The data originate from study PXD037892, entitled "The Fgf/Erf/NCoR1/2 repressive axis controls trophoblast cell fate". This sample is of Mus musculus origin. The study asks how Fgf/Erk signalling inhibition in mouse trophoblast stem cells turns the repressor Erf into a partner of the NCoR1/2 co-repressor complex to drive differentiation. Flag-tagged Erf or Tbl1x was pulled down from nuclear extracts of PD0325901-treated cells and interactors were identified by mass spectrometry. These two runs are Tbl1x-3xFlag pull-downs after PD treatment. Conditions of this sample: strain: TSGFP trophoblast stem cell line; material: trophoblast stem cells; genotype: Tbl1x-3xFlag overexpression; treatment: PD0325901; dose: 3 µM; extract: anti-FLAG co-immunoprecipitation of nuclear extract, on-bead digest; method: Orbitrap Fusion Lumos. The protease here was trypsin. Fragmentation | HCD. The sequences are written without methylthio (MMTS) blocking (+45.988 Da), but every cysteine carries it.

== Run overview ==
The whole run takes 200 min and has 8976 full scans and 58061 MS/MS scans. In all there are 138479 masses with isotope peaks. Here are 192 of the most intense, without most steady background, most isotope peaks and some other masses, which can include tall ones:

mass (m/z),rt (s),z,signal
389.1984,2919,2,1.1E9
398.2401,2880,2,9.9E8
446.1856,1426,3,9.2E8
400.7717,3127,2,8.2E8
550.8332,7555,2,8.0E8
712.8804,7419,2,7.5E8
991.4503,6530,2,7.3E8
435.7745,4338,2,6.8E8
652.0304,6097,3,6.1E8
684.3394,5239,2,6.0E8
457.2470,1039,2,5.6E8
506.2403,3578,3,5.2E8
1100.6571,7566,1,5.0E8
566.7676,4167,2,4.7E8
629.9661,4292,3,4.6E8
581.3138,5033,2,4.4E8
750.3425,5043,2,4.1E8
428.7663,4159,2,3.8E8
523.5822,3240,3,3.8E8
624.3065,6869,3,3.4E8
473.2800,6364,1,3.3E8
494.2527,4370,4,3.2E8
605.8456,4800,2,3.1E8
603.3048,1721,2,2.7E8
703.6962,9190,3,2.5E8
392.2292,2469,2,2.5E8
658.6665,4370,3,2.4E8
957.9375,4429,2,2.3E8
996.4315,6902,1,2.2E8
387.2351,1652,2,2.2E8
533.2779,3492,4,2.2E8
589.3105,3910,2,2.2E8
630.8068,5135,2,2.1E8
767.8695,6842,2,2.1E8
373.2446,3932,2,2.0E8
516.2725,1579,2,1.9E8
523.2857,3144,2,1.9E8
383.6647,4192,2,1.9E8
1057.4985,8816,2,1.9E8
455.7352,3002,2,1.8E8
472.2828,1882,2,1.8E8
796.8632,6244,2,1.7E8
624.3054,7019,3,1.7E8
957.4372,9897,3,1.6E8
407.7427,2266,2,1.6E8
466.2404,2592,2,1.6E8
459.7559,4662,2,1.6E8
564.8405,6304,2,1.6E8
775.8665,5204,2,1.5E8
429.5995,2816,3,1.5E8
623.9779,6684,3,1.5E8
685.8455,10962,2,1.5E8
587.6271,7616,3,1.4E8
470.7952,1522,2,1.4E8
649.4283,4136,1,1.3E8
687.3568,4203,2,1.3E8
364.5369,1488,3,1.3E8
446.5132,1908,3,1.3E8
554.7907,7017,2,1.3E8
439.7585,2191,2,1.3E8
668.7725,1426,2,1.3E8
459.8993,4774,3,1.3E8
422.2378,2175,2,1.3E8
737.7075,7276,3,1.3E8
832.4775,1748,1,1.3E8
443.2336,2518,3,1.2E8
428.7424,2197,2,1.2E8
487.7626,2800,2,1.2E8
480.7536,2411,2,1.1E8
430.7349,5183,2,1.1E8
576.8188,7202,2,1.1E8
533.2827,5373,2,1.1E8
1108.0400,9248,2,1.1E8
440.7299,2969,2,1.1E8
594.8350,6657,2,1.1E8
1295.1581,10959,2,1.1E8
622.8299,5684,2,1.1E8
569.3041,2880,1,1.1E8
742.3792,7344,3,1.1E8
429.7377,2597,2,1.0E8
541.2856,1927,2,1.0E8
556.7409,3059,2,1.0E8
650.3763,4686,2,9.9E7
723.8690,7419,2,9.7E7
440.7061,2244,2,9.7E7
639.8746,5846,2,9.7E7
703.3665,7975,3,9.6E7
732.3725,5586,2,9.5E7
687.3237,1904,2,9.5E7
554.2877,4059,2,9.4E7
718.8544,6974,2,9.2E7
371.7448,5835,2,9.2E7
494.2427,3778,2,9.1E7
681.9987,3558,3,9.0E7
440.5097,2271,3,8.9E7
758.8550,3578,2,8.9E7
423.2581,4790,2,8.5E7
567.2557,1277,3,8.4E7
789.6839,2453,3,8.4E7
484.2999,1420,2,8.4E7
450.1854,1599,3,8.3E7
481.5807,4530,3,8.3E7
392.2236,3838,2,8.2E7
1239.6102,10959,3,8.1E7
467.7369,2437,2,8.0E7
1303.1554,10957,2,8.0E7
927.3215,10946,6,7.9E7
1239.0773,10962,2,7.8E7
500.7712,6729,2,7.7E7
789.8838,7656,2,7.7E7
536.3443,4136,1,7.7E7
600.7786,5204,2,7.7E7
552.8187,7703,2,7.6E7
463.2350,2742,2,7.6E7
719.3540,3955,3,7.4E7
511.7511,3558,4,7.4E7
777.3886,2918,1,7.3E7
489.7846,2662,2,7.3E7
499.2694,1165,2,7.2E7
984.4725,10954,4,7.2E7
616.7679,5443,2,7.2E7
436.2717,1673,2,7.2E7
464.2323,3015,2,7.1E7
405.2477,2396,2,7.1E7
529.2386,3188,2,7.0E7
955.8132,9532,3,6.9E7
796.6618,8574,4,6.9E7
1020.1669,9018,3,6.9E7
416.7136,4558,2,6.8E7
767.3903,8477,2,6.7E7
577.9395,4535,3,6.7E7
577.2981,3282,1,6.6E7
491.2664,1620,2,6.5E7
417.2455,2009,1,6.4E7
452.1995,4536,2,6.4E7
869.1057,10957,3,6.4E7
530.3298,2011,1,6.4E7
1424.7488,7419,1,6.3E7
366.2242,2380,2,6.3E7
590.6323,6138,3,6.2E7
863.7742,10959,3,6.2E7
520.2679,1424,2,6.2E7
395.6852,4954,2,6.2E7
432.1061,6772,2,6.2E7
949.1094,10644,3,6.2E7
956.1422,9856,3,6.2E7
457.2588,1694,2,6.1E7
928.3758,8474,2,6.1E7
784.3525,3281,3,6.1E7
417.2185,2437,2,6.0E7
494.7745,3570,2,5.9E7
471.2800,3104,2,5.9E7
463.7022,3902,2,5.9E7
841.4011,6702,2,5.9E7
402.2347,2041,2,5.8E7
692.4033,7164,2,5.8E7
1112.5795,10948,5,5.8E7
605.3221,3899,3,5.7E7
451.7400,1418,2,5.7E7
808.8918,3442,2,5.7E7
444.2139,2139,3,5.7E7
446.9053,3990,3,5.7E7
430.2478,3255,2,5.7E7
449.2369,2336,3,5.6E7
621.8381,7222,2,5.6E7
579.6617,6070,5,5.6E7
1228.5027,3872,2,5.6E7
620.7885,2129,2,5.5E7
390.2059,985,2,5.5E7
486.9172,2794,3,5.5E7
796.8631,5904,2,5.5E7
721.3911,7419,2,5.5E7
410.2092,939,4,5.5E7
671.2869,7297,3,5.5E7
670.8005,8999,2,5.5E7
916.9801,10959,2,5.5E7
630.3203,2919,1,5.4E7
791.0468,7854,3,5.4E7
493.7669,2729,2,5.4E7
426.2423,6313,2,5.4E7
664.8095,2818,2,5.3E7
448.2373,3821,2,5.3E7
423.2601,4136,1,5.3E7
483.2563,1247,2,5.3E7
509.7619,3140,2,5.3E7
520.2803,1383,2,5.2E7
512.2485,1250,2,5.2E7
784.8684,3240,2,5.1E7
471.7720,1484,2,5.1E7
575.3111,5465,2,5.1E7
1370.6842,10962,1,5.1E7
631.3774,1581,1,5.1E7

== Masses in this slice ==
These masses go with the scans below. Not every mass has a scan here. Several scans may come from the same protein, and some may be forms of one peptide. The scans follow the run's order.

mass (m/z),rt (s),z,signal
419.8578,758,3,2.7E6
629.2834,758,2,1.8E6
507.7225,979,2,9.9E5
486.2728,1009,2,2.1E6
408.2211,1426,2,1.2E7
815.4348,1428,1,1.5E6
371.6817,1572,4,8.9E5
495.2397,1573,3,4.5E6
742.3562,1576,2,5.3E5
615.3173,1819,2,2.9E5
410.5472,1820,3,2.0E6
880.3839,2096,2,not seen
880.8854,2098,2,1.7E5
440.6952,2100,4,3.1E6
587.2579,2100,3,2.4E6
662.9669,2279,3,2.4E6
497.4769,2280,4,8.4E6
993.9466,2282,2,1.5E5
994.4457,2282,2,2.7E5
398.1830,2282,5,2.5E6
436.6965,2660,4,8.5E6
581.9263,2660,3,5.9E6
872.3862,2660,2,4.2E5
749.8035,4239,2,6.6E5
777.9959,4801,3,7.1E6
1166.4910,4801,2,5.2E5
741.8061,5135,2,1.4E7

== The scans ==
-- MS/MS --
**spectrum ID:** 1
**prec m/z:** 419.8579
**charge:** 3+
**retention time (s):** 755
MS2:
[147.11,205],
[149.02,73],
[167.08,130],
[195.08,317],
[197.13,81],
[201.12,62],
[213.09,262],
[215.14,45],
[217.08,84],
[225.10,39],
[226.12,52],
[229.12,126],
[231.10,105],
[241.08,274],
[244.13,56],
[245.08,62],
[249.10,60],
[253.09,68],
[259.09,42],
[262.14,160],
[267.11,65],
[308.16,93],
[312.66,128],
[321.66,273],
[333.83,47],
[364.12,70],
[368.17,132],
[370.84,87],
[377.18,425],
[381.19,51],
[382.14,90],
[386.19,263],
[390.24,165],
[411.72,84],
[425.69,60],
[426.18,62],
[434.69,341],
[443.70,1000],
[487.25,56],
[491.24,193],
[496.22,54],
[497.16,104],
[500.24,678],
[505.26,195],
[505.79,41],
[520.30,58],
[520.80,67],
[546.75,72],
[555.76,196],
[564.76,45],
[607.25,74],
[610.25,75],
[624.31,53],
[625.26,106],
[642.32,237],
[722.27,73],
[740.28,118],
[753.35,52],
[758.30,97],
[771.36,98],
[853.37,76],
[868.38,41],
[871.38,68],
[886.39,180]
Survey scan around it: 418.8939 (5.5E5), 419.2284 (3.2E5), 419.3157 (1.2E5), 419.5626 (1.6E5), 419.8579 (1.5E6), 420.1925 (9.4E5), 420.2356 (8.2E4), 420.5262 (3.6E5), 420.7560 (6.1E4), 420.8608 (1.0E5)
Top candidate: EELDEHDKDK, probability 0.99
Fragment assignments:
mz,ion
147.11,y1
201.12,int(LD-CO)
217.08,int(DE-CO)
225.10,int(HD-CO)
229.12,int(LD)
231.10,a2
241.08,b2-H2O
244.13,y2-H2O
245.08,int(DE)
249.10,int(EH-H2O)
253.09,int(HD)
259.09,b2
262.14,y2
267.11,int(EH)
312.66,y5-H2O^2+
321.66,y5^2+
333.83,y8^3+
364.12,int(DEH-H2O)
377.18,y6-H2O^2+
381.19,int(HDK)
382.14,int(DEH)
386.19,y6^2+
390.24,y3
434.69,y7-H2O^2+
443.70,y7^2+
487.25,y4-H2O
491.24,y8-H2O^2+
496.22,int(HDKD)
497.16,int(DEHD)
500.24,y8^2+
505.26,y4
555.76,y9-H2O^2+
564.76,y9^2+
624.31,y5-H2O
642.32,y5
753.35,y6-H2O
771.36,y6
868.38,y7-H2O
886.39,y7

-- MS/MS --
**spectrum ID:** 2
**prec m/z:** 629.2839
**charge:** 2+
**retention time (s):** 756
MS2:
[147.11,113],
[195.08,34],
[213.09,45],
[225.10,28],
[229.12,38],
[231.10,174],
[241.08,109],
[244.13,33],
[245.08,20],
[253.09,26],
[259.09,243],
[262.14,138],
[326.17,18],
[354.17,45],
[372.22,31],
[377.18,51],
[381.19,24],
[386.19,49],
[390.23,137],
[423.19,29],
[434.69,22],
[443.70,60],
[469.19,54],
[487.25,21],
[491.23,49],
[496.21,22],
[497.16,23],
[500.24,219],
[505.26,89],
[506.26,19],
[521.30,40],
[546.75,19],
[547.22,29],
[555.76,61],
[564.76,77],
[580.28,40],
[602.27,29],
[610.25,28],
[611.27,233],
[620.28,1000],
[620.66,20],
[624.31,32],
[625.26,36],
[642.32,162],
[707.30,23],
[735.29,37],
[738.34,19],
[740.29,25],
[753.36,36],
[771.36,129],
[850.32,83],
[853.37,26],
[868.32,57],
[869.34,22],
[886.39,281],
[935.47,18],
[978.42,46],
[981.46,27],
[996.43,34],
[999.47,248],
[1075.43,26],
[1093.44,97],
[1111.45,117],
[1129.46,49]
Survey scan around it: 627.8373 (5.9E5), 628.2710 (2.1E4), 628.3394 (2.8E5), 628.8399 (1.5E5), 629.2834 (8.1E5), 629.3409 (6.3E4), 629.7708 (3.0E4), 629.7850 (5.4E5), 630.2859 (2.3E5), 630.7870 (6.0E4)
The same neutral mass as scan 1, in a different charge state and at about the same time. Shared peaks include that scan's y4, y5, y6, y6^2+, y7, y7^2+, y8^2+ and y9^2+.
Top candidate: EELDEHDKDK, probability 0.99
Fragment assignments:
mz,ion
147.11,y1
225.10,int(HD-CO)
229.12,int(LD)
231.10,a2
241.08,b2-H2O
244.13,y2-H2O
245.08,int(DE)
253.09,int(HD)
259.09,b2
262.14,y2
354.17,b3-H2O
372.22,y3-H2O
377.18,y6-H2O^2+
381.19,int(HDK)
386.19,y6^2+
390.23,y3
434.69,y7-H2O^2+
443.70,y7^2+
469.19,b4-H2O
487.25,y4-H2O
491.23,y8-H2O^2+
496.21,int(HDKD)
497.16,int(DEHD)
500.24,y8^2+
505.26,y4
547.22,b9-H2O^2+
555.76,y9-H2O^2+
564.76,y9^2+
620.28,precursor-H2O^2+
624.31,y5-H2O
642.32,y5
735.29,b6-H2O
771.36,y6
850.32,b7-H2O
886.39,y7
978.42,b8-H2O
981.46,y8-H2O
996.43,b8
999.47,y8
1093.44,b9-H2O
1111.45,b9

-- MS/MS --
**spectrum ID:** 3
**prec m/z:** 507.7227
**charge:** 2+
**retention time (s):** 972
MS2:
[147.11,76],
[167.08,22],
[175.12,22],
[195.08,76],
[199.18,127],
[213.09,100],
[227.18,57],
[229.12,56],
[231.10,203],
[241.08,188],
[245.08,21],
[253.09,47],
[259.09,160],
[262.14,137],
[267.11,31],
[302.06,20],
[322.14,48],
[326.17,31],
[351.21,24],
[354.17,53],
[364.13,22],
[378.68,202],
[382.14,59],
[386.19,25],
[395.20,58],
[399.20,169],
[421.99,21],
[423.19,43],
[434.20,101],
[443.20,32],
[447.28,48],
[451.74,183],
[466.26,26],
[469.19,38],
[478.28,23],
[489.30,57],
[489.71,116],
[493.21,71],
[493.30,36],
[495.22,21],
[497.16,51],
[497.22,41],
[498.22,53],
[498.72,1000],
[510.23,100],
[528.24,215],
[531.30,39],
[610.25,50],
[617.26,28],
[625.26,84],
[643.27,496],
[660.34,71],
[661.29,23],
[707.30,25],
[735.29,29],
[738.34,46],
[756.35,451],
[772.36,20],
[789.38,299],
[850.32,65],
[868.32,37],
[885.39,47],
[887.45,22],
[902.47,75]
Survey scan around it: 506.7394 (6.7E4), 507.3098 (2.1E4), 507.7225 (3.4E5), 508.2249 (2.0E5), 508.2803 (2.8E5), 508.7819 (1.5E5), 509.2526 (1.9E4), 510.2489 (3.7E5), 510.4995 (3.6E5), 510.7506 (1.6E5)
Compared with scan 1, the neutral mass is about 243.12 Da lighter. Shared peaks include that scan's b2, y1 and y2. Shifted by that mass, divided by the ion's charge: that scan's y5 to 399.20 (y3 here), y6 to 528.24 (y4 here), y7 to 643.27 (y5 here), y7^2+ to 322.14 (y5^2+ here), y8^2+ to 378.68 (y6^2+ here).
Top candidate: EELDEHDK, probability 0.99
Fragment assignments:
mz,ion
147.11,y1
229.12,int(LD)
231.10,a2
241.08,b2-H2O
245.08,int(DE)
253.09,int(HD)
259.09,b2
262.14,y2
267.11,int(EH)
322.14,y5^2+
354.17,b3-H2O
364.13,int(DEH-H2O)
378.68,y6^2+
382.14,int(DEH)
399.20,y3
434.20,y7-H2O^2+
443.20,y7^2+
469.19,b4-H2O
495.22,int(LDEH)
497.16,int(DEHD)
498.72,precursor-H2O^2+
510.23,y4-H2O
528.24,y4
625.26,y5-H2O
643.27,y5
735.29,b6-H2O
738.34,y6-H2O
756.35,y6
850.32,b7-H2O
885.39,y7

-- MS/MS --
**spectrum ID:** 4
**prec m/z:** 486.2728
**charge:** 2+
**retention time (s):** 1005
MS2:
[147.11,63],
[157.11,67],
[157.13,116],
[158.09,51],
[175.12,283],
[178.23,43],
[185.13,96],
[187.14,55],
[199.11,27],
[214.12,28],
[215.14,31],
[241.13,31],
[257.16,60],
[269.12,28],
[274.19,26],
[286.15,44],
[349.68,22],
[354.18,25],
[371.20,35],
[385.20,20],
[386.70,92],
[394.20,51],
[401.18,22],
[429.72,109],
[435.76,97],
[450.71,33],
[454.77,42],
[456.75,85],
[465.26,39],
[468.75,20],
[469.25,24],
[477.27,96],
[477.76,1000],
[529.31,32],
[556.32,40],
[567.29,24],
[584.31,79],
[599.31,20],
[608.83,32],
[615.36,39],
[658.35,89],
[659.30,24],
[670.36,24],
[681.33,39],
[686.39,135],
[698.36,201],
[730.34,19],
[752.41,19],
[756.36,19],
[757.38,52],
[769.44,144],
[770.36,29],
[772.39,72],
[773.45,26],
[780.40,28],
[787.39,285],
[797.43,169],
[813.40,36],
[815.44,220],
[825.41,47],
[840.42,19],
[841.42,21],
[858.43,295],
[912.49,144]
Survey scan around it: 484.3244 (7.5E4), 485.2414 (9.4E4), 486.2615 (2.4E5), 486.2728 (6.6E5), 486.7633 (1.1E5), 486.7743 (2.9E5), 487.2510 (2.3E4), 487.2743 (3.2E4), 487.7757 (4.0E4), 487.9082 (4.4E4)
Top candidate: REAQVNVR, probability 0.99
Fragment assignments:
mz,ion
157.11,y1-H2O
158.09,y1-NH3
175.12,y1
214.12,int(VN)
257.16,y2-NH3
269.12,b2-NH3
274.19,y2
286.15,b2
349.68,b6^2+
371.20,y3-NH3
477.27,precursor-H2O^2+
477.76,precursor-NH3^2+
556.32,a5
567.29,b5-NH3
584.31,b5
615.36,y5
681.33,b6-NH3
686.39,y6
698.36,b6
780.40,b7-NH3
797.43,b7
815.44,y7

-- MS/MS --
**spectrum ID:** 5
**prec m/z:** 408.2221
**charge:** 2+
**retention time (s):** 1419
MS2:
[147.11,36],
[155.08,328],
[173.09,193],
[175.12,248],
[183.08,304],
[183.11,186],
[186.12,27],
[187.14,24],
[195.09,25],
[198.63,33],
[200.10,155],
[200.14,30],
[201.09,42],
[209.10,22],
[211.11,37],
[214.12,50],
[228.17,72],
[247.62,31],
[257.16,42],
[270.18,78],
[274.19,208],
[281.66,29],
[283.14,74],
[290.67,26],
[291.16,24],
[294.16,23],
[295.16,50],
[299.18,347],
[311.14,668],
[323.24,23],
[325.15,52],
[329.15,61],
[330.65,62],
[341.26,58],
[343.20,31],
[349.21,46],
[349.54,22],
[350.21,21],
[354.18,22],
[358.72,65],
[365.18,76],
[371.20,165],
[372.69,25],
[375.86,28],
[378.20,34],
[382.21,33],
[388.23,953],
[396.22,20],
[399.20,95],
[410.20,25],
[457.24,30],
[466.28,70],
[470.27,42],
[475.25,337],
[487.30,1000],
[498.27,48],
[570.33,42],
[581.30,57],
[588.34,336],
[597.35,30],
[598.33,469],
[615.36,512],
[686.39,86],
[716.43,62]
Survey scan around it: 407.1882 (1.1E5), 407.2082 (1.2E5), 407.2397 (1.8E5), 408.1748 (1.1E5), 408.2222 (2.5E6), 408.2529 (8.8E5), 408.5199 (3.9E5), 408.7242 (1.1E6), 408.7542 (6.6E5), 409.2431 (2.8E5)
Compared with scan 4, the neutral mass is about 156.10 Da lighter. Recurring here: scan 4's y1, y2, y5 and y6.
Top candidate: EAQVNVR, probability 0.99
Fragment assignments:
mz,ion
173.09,a2
175.12,y1
183.08,b2-H2O
186.12,int(VN-CO)
200.10,int(AQ)
201.09,b2
214.12,int(VN)
257.16,y2-NH3
274.19,y2
311.14,b3-H2O
329.15,b3
371.20,y3-NH3
388.23,y3
410.20,b4-H2O
470.27,y4-NH3
487.30,y4
598.33,y5-NH3
615.36,y5
686.39,y6
Looks chimeric with: VKLPSGSK/2 at m/z 408.25, with y1 147.11, b2 228.17, b3 341.26, y4 378.20, y5 475.25, y6 588.34, y7 716.43

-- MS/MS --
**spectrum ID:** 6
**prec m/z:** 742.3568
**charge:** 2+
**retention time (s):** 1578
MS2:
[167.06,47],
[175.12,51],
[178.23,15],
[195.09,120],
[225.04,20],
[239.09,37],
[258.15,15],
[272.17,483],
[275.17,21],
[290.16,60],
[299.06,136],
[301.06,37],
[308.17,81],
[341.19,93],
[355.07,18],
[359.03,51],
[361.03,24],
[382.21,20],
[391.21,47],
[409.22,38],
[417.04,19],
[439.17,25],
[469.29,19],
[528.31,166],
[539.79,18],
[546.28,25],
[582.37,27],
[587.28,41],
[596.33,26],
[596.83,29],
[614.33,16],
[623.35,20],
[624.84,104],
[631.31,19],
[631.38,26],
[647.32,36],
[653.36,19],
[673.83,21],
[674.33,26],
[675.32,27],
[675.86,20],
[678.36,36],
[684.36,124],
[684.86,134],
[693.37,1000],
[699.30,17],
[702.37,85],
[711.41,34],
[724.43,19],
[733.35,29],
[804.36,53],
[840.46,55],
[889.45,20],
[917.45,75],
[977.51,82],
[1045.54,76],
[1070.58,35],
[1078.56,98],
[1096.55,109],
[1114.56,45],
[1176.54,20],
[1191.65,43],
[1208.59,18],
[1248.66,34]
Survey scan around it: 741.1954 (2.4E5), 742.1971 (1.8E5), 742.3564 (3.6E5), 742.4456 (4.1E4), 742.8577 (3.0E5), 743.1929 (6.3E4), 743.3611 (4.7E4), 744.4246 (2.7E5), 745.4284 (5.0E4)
Top candidate: HGLTHEELKS[Phospho]PR, probability 0.99
Fragment assignments:
mz,ion
175.12,y1
195.09,b2
272.17,y2
290.16,b3-H2O
308.17,b3
341.19,y3-H3PO4
391.21,b4-H2O
409.22,b4
439.17,y3
469.29,y4-H3PO4
539.79,y9-H3PO4^2+
546.28,b5
582.37,y5-H3PO4
596.33,y10-H3PO4^2+
596.83,y10-H3PO4^2+ 13C
624.84,y11-H3PO4^2+
673.83,y11^2+
674.33,y11^2+ 13C
675.32,b6
693.37,precursor-H3PO4^2+
711.41,y6-H3PO4
733.35,precursor-H2O^2+
804.36,b7
840.46,y7-H3PO4
889.45,a8
917.45,b8
977.51,y8-H3PO4
1045.54,b9
1078.56,y9-H3PO4
1114.56,b10-H3PO4
1176.54,y9
1191.65,y10-H3PO4
1248.66,y11-H3PO4

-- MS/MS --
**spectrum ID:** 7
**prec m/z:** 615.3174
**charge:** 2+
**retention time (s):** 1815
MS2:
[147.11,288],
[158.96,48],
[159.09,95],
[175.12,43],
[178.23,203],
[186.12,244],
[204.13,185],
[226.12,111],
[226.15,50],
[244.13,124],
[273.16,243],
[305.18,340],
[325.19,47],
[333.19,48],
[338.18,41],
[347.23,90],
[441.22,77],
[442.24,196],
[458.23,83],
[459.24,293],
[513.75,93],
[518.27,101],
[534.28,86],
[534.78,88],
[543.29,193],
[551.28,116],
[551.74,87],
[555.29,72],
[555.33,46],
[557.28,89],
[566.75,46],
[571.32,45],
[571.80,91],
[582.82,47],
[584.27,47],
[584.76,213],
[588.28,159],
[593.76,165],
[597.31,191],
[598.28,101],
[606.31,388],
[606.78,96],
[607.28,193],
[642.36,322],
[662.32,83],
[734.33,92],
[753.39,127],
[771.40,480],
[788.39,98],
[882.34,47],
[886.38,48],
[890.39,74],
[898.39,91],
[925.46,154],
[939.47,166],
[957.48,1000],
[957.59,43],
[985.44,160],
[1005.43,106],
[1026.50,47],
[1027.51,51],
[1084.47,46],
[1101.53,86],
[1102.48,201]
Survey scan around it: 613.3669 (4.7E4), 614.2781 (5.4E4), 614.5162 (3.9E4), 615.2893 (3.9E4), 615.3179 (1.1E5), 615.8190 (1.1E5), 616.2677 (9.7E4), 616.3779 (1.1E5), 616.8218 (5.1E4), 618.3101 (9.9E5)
Top candidate: SGKWESLHTGK, probability 0.99
Fragment assignments:
mz,ion
147.11,y1
159.09,immonium W
186.12,y2-H2O
204.13,y2
273.16,b3
305.18,y3
338.18,int(SLH)
441.22,b4-H2O
442.24,y4
459.24,b4
513.75,b9^2+
534.28,y9-H2O^2+
534.78,y9-NH3^2+
543.29,y9^2+
555.33,y5
571.80,y10^2+
588.28,b5
606.31,precursor-H2O^2+
642.36,y6
753.39,y7-H2O
771.40,y7
788.39,b7
925.46,b8
939.47,y8-H2O
957.48,y8
1026.50,b9
1027.51,b9 13C

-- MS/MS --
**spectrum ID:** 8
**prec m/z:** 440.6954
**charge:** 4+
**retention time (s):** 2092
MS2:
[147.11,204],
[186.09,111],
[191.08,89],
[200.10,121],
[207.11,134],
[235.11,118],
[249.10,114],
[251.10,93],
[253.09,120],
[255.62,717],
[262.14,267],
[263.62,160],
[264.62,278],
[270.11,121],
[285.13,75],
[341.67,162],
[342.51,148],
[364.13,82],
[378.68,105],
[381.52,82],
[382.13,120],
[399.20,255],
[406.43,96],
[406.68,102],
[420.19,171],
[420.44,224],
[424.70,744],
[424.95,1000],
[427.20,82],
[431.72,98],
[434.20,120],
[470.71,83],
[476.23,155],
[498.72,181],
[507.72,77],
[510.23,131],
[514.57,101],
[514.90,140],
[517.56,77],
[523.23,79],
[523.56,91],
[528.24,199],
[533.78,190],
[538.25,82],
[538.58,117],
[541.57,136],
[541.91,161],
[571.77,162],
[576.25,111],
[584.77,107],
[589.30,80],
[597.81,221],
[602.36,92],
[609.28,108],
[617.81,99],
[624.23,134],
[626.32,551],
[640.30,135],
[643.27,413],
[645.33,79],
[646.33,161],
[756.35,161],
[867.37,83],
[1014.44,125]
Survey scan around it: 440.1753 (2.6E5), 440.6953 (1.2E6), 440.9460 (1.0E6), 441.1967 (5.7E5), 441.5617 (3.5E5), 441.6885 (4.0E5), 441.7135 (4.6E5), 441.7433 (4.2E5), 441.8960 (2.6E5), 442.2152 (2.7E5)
Against scan 3, this peptide measures about 745.32 Da heavier. Recurring here: scan 3's y1, y2, y3, y4, y5, y6 and y6^2+.
Top candidate: M[Oxidation]ADFHKEELDEHDK, probability 0.99
Fragment assignments:
mz,ion
147.11,y1
191.08,a2
200.10,y3^2+
255.62,y4-H2O^2+
262.14,y2
264.62,y4^2+
270.11,b3-CH4SO
364.13,int(DEH-H2O)
378.68,y6^2+
381.52,y9^3+
382.13,int(DEH)
399.20,y3
424.70,precursor-CH4SO^4+
424.95,precursor-CH4SO^4+ 13C
427.20,y10^3+
434.20,y7-H2O^2+
476.23,y11^3+
498.72,y8-H2O^2+
507.72,y8^2+
510.23,y4-H2O
514.57,y12^3+
514.90,y12^3+ 13C
528.24,y4
538.25,y13^3+
538.58,y13^3+ 13C
571.77,y9^2+
640.30,y10^2+
643.27,y5
756.35,y6
1014.44,y8

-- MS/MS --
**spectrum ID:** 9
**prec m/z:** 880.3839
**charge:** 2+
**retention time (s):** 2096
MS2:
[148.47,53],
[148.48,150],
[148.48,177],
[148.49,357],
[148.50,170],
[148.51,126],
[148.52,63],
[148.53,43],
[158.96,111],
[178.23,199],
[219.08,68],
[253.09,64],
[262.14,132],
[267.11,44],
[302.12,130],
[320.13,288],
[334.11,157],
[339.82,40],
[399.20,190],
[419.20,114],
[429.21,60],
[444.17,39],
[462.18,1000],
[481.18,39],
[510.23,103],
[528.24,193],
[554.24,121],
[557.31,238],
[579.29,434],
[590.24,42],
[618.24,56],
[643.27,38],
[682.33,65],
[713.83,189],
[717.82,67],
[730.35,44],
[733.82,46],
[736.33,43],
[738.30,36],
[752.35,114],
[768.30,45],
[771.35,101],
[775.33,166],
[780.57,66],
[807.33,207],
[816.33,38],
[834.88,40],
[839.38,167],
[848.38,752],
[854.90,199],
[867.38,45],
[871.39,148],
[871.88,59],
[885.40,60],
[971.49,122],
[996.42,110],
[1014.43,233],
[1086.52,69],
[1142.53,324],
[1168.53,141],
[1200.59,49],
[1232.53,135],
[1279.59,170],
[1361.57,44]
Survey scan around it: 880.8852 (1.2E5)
The same neutral mass as scan 8, in a different charge state and at about the same time. Shared peaks include scan 8's y2, y3, y4, y5 and y8.
Top candidate: M[Oxidation]ADFHKEELDEHDK, probability 0.99
Fragment assignments:
mz,ion
219.08,b2
262.14,y2
334.11,b3
399.20,y3
481.18,b4
510.23,y4-H2O
528.24,y4
554.24,b5-CH4SO
590.24,a5
618.24,b5
643.27,y5
682.33,b6-CH4SO
713.83,y11^2+
771.35,y12^2+
807.33,b13^2+
848.38,precursor-CH4SO^2+
867.38,y7-H2O
885.40,y7
996.42,y8-H2O
1014.43,y8
1142.53,y9
1168.53,b10-CH4SO
1232.53,b10
1279.59,y10
1361.57,b11

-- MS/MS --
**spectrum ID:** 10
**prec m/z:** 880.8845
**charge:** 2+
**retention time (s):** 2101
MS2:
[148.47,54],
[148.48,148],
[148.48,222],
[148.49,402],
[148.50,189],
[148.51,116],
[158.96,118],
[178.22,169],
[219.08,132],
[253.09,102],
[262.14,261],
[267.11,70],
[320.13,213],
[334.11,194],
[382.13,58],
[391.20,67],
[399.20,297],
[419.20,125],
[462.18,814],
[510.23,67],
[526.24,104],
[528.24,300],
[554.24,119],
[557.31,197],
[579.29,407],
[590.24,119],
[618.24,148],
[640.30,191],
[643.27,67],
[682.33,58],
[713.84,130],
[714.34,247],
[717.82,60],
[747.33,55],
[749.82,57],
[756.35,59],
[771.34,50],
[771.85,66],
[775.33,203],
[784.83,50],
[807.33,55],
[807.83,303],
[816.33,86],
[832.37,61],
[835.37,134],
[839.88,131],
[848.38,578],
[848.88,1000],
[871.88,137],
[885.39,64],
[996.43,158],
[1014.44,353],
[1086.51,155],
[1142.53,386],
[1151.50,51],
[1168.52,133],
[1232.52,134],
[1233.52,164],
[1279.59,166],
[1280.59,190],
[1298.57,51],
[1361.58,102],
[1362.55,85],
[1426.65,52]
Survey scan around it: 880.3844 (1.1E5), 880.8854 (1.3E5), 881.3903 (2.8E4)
Top candidate: M[Oxidation]ADFHKEELDEHDK as its M+1 isotope, probability 0.99
Fragment assignments:
mz,ion
219.08,b2
262.14,y2
334.11,b3
382.13,int(DEH)
399.20,y3
510.23,y4-H2O
528.24,y4
554.24,b5-CH4SO
590.24,a5
618.24,b5
640.30,y10^2+
643.27,y5
682.33,b6-CH4SO
713.84,y11^2+
714.34,y11^2+ 13C
749.82,b12^2+
756.35,y6
771.34,y12^2+
771.85,y12^2+ 13C
807.33,b13^2+
807.83,b13^2+ 13C
848.38,precursor-CH4SO^2+
848.88,precursor-CH4SO^2+ 13C
885.39,y7
996.43,y8-H2O
1014.44,y8
1142.53,y9
1168.52,b10-CH4SO
1232.52,b10
1233.52,b10 13C
1279.59,y10
1280.59,y10 13C
1361.58,b11

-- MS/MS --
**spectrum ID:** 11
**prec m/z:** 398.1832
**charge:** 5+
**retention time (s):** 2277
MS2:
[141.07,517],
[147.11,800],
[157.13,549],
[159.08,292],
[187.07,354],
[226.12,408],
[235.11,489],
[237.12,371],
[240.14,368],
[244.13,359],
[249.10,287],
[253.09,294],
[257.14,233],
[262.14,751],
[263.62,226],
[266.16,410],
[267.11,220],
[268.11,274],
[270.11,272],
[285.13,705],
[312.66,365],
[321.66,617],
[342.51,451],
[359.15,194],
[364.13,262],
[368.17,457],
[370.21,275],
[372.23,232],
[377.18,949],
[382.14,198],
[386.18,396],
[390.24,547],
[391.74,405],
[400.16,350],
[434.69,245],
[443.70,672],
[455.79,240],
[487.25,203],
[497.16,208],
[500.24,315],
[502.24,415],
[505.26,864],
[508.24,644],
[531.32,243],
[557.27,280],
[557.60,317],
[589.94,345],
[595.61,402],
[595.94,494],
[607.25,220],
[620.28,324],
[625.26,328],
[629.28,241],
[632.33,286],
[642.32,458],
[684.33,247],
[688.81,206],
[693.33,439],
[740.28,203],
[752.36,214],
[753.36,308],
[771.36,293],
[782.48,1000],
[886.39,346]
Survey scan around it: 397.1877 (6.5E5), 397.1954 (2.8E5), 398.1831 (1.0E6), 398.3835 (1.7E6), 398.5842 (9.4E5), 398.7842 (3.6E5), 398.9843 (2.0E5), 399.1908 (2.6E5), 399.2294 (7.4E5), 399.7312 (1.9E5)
Compared with scan 2, the neutral mass is about 729.33 Da heavier. The peaks in common include scan 2's y3, y4, y5, y6, y6^2+, y7, y7^2+ and y8^2+.
Top candidate: MADFHKEELDEHDKDK, probability 0.99
Fragment assignments:
mz,ion
147.11,y1
159.08,int(AD-CO)
187.07,int(AD)
244.13,y2-H2O
249.10,int(EH-H2O)
253.09,int(HD)
257.14,int(FH-CO)
262.14,y2
266.16,int(HK)
267.11,int(EH)
285.13,int(FH)
312.66,y5-H2O^2+
321.66,y5^2+
359.15,int(DKD)
364.13,int(DEH-H2O)
372.23,y3-H2O
377.18,y6-H2O^2+
382.14,int(DEH)
386.18,y6^2+
390.24,y3
400.16,int(DFH)
434.69,y7-H2O^2+
443.70,y7^2+
487.25,y4-H2O
497.16,int(DEHD)
500.24,y8^2+
505.26,y4
508.24,y12^3+
557.27,y13^3+
557.60,y13^3+ 13C
595.61,y14^3+
595.94,y14^3+ 13C
620.28,y10-H2O^2+
629.28,y10^2+
642.32,y5
684.33,y11-H2O^2+
693.33,y11^2+
753.36,y6-H2O
771.36,y6
886.39,y7

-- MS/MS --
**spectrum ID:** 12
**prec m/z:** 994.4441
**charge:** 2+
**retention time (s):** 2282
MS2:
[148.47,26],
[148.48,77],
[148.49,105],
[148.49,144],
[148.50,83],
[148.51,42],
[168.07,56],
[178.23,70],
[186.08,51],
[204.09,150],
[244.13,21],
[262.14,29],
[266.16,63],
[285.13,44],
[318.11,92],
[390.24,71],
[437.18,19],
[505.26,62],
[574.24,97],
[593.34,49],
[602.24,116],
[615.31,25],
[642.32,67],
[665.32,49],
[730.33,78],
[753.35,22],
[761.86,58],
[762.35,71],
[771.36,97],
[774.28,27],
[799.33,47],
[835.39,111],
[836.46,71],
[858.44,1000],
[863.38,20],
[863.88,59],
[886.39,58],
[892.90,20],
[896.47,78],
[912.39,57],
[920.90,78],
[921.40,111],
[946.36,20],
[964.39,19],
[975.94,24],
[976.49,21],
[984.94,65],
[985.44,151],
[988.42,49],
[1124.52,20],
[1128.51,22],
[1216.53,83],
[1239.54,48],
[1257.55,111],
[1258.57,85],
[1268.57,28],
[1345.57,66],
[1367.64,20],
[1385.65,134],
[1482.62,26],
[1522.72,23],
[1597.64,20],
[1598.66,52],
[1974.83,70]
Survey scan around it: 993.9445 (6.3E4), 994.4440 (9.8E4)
Top candidate: MADFHKEELDEHDKDK as its M+1 isotope, probability 0.99
Fragment assignments:
mz,ion
244.13,y2-H2O
262.14,y2
318.11,b3
390.24,y3
505.26,y4
574.24,a5
602.24,b5
642.32,y5
730.33,b6
753.35,y6-H2O
761.86,y12^2+
762.35,y12^2+ 13C
771.36,y6
799.33,b13^2+
835.39,y13^2+
863.38,b14^2+
863.88,b14^2+ 13C
886.39,y7
892.90,y14^2+
920.90,b15^2+
921.40,b15^2+ 13C
984.94,precursor-H2O^2+
985.44,precursor-NH3^2+
988.42,b8
1128.51,y9
1216.53,b10
1239.54,y10-H2O
1257.55,y10
1345.57,b11
1367.64,y11-H2O
1385.65,y11
1482.62,b12
1522.72,y12
1597.64,b13

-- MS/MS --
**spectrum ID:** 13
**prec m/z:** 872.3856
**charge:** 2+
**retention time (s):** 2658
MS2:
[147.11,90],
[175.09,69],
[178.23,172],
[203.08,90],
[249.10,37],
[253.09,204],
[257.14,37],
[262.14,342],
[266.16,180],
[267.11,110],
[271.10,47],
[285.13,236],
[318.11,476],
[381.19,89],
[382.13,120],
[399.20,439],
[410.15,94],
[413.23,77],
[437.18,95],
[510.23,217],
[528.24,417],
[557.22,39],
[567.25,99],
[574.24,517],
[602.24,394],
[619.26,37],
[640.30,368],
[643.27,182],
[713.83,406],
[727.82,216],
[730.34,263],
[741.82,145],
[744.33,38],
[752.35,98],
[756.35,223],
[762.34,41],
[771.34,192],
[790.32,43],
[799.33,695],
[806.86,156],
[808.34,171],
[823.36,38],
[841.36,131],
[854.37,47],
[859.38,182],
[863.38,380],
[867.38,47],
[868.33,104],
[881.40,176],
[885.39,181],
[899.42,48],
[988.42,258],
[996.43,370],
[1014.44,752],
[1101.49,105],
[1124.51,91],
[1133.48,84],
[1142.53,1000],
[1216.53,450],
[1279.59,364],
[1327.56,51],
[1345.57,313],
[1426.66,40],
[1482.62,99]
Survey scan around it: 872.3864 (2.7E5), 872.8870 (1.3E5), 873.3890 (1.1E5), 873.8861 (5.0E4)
Compared with scan 8, this peptide measures about 16.00 Da lighter. Recurring here: that scan's y1, y2, y3, y4, y5, y6, y8 and y10^2+.
Top candidate: MADFHKEELDEHDK, probability 0.99
Fragment assignments:
mz,ion
147.11,y1
175.09,a2
203.08,b2
249.10,int(EH-H2O)
253.09,int(HD)
257.14,int(FH-CO)
262.14,y2
266.16,int(HK)
267.11,int(EH)
285.13,int(FH)
318.11,b3
381.19,y3-H2O
382.13,int(DEH)
399.20,y3
413.23,int(FHK)
510.23,y4-H2O
528.24,y4
574.24,a5
602.24,b5
640.30,y10^2+
643.27,y5
713.83,y11^2+
730.34,b6
741.82,b12^2+
756.35,y6
762.34,y12-H2O^2+
771.34,y12^2+
790.32,b13-H2O^2+
799.33,b13^2+
806.86,y13^2+
841.36,b7-H2O
859.38,b7
863.38,precursor-H2O^2+
867.38,y7-H2O
885.39,y7
988.42,b8
996.43,y8-H2O
1014.44,y8
1101.49,b9
1124.51,y9-H2O
1142.53,y9
1216.53,b10
1279.59,y10
1327.56,b11-H2O
1345.57,b11
1426.66,y11

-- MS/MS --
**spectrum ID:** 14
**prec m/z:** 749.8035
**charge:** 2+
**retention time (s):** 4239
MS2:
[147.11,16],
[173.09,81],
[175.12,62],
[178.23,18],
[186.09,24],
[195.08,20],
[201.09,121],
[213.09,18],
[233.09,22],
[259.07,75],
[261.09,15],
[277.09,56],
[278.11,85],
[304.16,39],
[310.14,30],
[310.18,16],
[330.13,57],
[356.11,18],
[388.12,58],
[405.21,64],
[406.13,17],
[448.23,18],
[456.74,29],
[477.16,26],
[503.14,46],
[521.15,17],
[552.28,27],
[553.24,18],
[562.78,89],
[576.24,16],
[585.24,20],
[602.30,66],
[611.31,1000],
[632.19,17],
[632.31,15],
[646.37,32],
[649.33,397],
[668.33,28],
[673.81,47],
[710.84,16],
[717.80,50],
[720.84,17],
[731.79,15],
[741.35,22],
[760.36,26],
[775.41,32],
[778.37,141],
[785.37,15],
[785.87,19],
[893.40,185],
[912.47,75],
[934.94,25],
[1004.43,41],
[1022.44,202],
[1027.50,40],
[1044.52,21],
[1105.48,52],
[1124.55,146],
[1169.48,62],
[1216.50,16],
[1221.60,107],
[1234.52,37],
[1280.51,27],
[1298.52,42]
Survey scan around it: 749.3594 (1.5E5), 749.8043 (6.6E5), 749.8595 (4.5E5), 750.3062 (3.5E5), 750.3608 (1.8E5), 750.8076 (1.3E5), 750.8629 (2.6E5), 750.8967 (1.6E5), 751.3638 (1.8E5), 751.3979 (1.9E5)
Top candidate: AEEM[Oxidation]EDEPFTER, probability 0.99
Fragment assignments:
mz,ion
173.09,a2
175.12,y1
201.09,b2
304.16,y2
330.13,b3
388.12,int(EEM[Oxidation]-H2O)
405.21,y3
406.13,int(EEM[Oxidation])
477.16,b4
521.15,int(EM[Oxidation]ED)
552.28,y4
553.24,y9-CH4SO^2+
576.24,y9-H2O^2+
585.24,y9^2+
632.31,y5-NH3
649.33,y5
717.80,precursor-CH4SO^2+
760.36,y6-H2O
778.37,y6
893.40,y7
1004.43,y8-H2O
1022.44,y8
1105.48,y9-CH4SO
1169.48,y9
1234.52,y10-CH4SO
1280.51,y10-H2O
1298.52,y10
Looks chimeric with: YNPPDHEVVAMAR/2 at m/z 749.86, with b2 278.11, y4 448.23, y6 646.37, y7 775.41, y8 912.47, y9 1027.50, y10 1124.55, y11 1221.60

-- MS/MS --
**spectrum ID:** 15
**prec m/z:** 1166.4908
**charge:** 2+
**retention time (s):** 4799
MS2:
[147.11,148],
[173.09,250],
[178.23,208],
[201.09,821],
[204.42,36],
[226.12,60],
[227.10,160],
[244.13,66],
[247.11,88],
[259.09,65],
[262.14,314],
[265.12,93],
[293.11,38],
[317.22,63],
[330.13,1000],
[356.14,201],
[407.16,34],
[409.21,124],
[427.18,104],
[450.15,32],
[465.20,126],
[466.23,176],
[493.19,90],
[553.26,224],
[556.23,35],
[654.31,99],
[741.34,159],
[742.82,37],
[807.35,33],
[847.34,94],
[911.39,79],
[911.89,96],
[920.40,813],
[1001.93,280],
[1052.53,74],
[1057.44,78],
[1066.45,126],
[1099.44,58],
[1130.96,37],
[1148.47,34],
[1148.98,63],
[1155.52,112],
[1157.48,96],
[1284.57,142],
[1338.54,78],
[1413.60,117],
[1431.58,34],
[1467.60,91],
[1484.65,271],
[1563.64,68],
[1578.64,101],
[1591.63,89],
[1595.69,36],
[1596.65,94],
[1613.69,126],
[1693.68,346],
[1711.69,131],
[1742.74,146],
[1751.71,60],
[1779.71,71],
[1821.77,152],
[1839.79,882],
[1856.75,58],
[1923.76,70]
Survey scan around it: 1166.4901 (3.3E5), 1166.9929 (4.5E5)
Top candidate: AEEYPEEAEEREESTSGFDK, probability 0.99
Fragment assignments:
mz,ion
147.11,y1
173.09,a2
201.09,b2
227.10,int(PE)
244.13,y2-H2O
259.09,int(EE)
262.14,y2
265.12,int(EY-CO)
293.11,int(EY)
330.13,b3
356.14,int(PEE)
407.16,int(SGFD)
409.21,y3
427.18,int(PEEA)
465.20,a4
466.23,y4
493.19,b4
553.26,y5
556.23,int(PEEAE)
654.31,y6
741.34,y7
742.82,y13^2+
807.35,y14^2+
911.39,y16-H2O^2+
911.89,y16-NH3^2+
920.40,y16^2+
1001.93,y17^2+
1057.44,y18-H2O^2+
1066.45,y18^2+
1130.96,y19^2+
1155.52,y10
1157.48,precursor-H2O^2+
1284.57,y11
1413.60,y12
1484.65,y13
1563.64,a13
1591.63,b13
1595.69,y14-H2O
1596.65,y14-NH3
1613.69,y14
1742.74,y15
1779.71,b15
1821.77,y16-H2O
1839.79,y16
1923.76,b17

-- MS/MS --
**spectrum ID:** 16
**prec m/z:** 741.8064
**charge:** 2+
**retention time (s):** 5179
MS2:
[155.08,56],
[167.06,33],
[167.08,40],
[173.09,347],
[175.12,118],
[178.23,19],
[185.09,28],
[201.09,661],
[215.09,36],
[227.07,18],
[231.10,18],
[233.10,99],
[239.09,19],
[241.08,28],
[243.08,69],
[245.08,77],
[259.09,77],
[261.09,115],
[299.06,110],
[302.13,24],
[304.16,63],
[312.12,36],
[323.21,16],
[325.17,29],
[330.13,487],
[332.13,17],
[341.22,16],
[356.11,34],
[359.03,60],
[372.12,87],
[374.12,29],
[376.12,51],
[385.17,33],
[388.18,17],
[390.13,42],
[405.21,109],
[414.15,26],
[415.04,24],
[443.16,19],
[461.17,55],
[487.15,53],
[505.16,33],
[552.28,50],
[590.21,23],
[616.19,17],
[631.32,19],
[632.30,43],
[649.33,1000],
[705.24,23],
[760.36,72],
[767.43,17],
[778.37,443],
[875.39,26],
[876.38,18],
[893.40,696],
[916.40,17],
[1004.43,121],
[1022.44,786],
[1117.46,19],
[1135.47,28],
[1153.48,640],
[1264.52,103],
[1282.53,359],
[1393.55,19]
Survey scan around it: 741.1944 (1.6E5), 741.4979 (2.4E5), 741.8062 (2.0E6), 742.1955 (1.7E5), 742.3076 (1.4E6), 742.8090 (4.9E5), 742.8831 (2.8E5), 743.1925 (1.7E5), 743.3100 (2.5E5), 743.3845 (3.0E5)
Against scan 14, the neutral mass is about 15.99 Da lighter. Shared peaks include scan 14's y1, y2, y3, y4, y5, y6, y7 and y8. Moved by the same mass: that scan's b4 to 461.17, y9 to 1153.48, y10 to 1282.53.
Top candidate: AEEMEDEPFTER, probability 0.99
Fragment assignments:
mz,ion
173.09,a2
175.12,y1
201.09,b2
227.07,int(ED-H2O)
231.10,int(TE)
233.10,int(EM-CO)
241.08,int(EE-H2O)
243.08,int(EM-H2O)
245.08,int(ED)
259.09,int(EE)
261.09,int(EM)
302.13,a3
304.16,y2
312.12,b3-H2O
330.13,b3
356.11,int(EDE-H2O)
372.12,int(EEM-H2O)
374.12,int(EDE)
376.12,int(MED)
388.18,y3-NH3
390.13,int(EEM)
405.21,y3
443.16,b4-H2O
461.17,b4
505.16,int(EMED)
552.28,y4
590.21,b5
631.32,y5-H2O
632.30,y5-NH3
649.33,y5
705.24,b6
760.36,y6-H2O
778.37,y6
875.39,y7-H2O
876.38,y7-NH3
893.40,y7
1004.43,y8-H2O
1022.44,y8
1135.47,y9-H2O
1153.48,y9
1264.52,y10-H2O
1282.53,y10
1393.55,y11-H2O

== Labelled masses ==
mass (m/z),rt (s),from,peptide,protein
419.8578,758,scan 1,EELDEHDKDK,Thrap3
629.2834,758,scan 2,EELDEHDKDK,Thrap3
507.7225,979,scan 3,EELDEHDK,Thrap3
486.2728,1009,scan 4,REAQVNVR,Thrap3
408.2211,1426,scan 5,EAQVNVR,Thrap3
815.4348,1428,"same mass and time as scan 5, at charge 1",EAQVNVR,Thrap3
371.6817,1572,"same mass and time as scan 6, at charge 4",HGLTHEELKS[Phospho]PR,Thrap3
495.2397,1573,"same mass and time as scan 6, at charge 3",HGLTHEELKS[Phospho]PR,Thrap3
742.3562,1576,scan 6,HGLTHEELKS[Phospho]PR,Thrap3
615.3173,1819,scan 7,SGKWESLHTGK,Thrap3
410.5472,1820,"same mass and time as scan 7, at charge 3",SGKWESLHTGK,Thrap3
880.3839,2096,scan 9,M[Oxidation]ADFHKEELDEHDK,Thrap3
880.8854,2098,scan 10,M[Oxidation]ADFHKEELDEHDK as its M+1 isotope,Thrap3
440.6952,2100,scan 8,M[Oxidation]ADFHKEELDEHDK,Thrap3
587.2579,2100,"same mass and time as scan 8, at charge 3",M[Oxidation]ADFHKEELDEHDK,Thrap3
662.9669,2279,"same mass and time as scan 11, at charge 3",MADFHKEELDEHDKDK,Thrap3
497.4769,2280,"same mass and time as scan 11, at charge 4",MADFHKEELDEHDKDK,Thrap3
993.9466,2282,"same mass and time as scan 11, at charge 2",MADFHKEELDEHDKDK,Thrap3
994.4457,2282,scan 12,MADFHKEELDEHDKDK as its M+1 isotope,Thrap3
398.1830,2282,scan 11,MADFHKEELDEHDKDK,Thrap3
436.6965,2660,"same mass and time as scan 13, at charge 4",MADFHKEELDEHDK,Thrap3
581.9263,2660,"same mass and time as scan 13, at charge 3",MADFHKEELDEHDK,Thrap3
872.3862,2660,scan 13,MADFHKEELDEHDK,Thrap3
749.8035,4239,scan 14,AEEM[Oxidation]EDEPFTER,Thrap3
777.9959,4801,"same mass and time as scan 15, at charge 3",AEEYPEEAEEREESTSGFDK,Thrap3
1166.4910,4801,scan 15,AEEYPEEAEEREESTSGFDK,Thrap3
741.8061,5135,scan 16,AEEMEDEPFTER,Thrap3

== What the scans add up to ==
- Scans 1, 2, 3, 4, 5, 6, 7, 8, 9, 10, 11, 12, 13, 14, 15 and 16: 10 peptides of Thyroid hormone receptor-associated protein 3 (Thrap3, Q569Z6). These scans cover residues 419-434, 466-476, 482-493, 562-569, 686-697 and 789-808 of its 951 residues.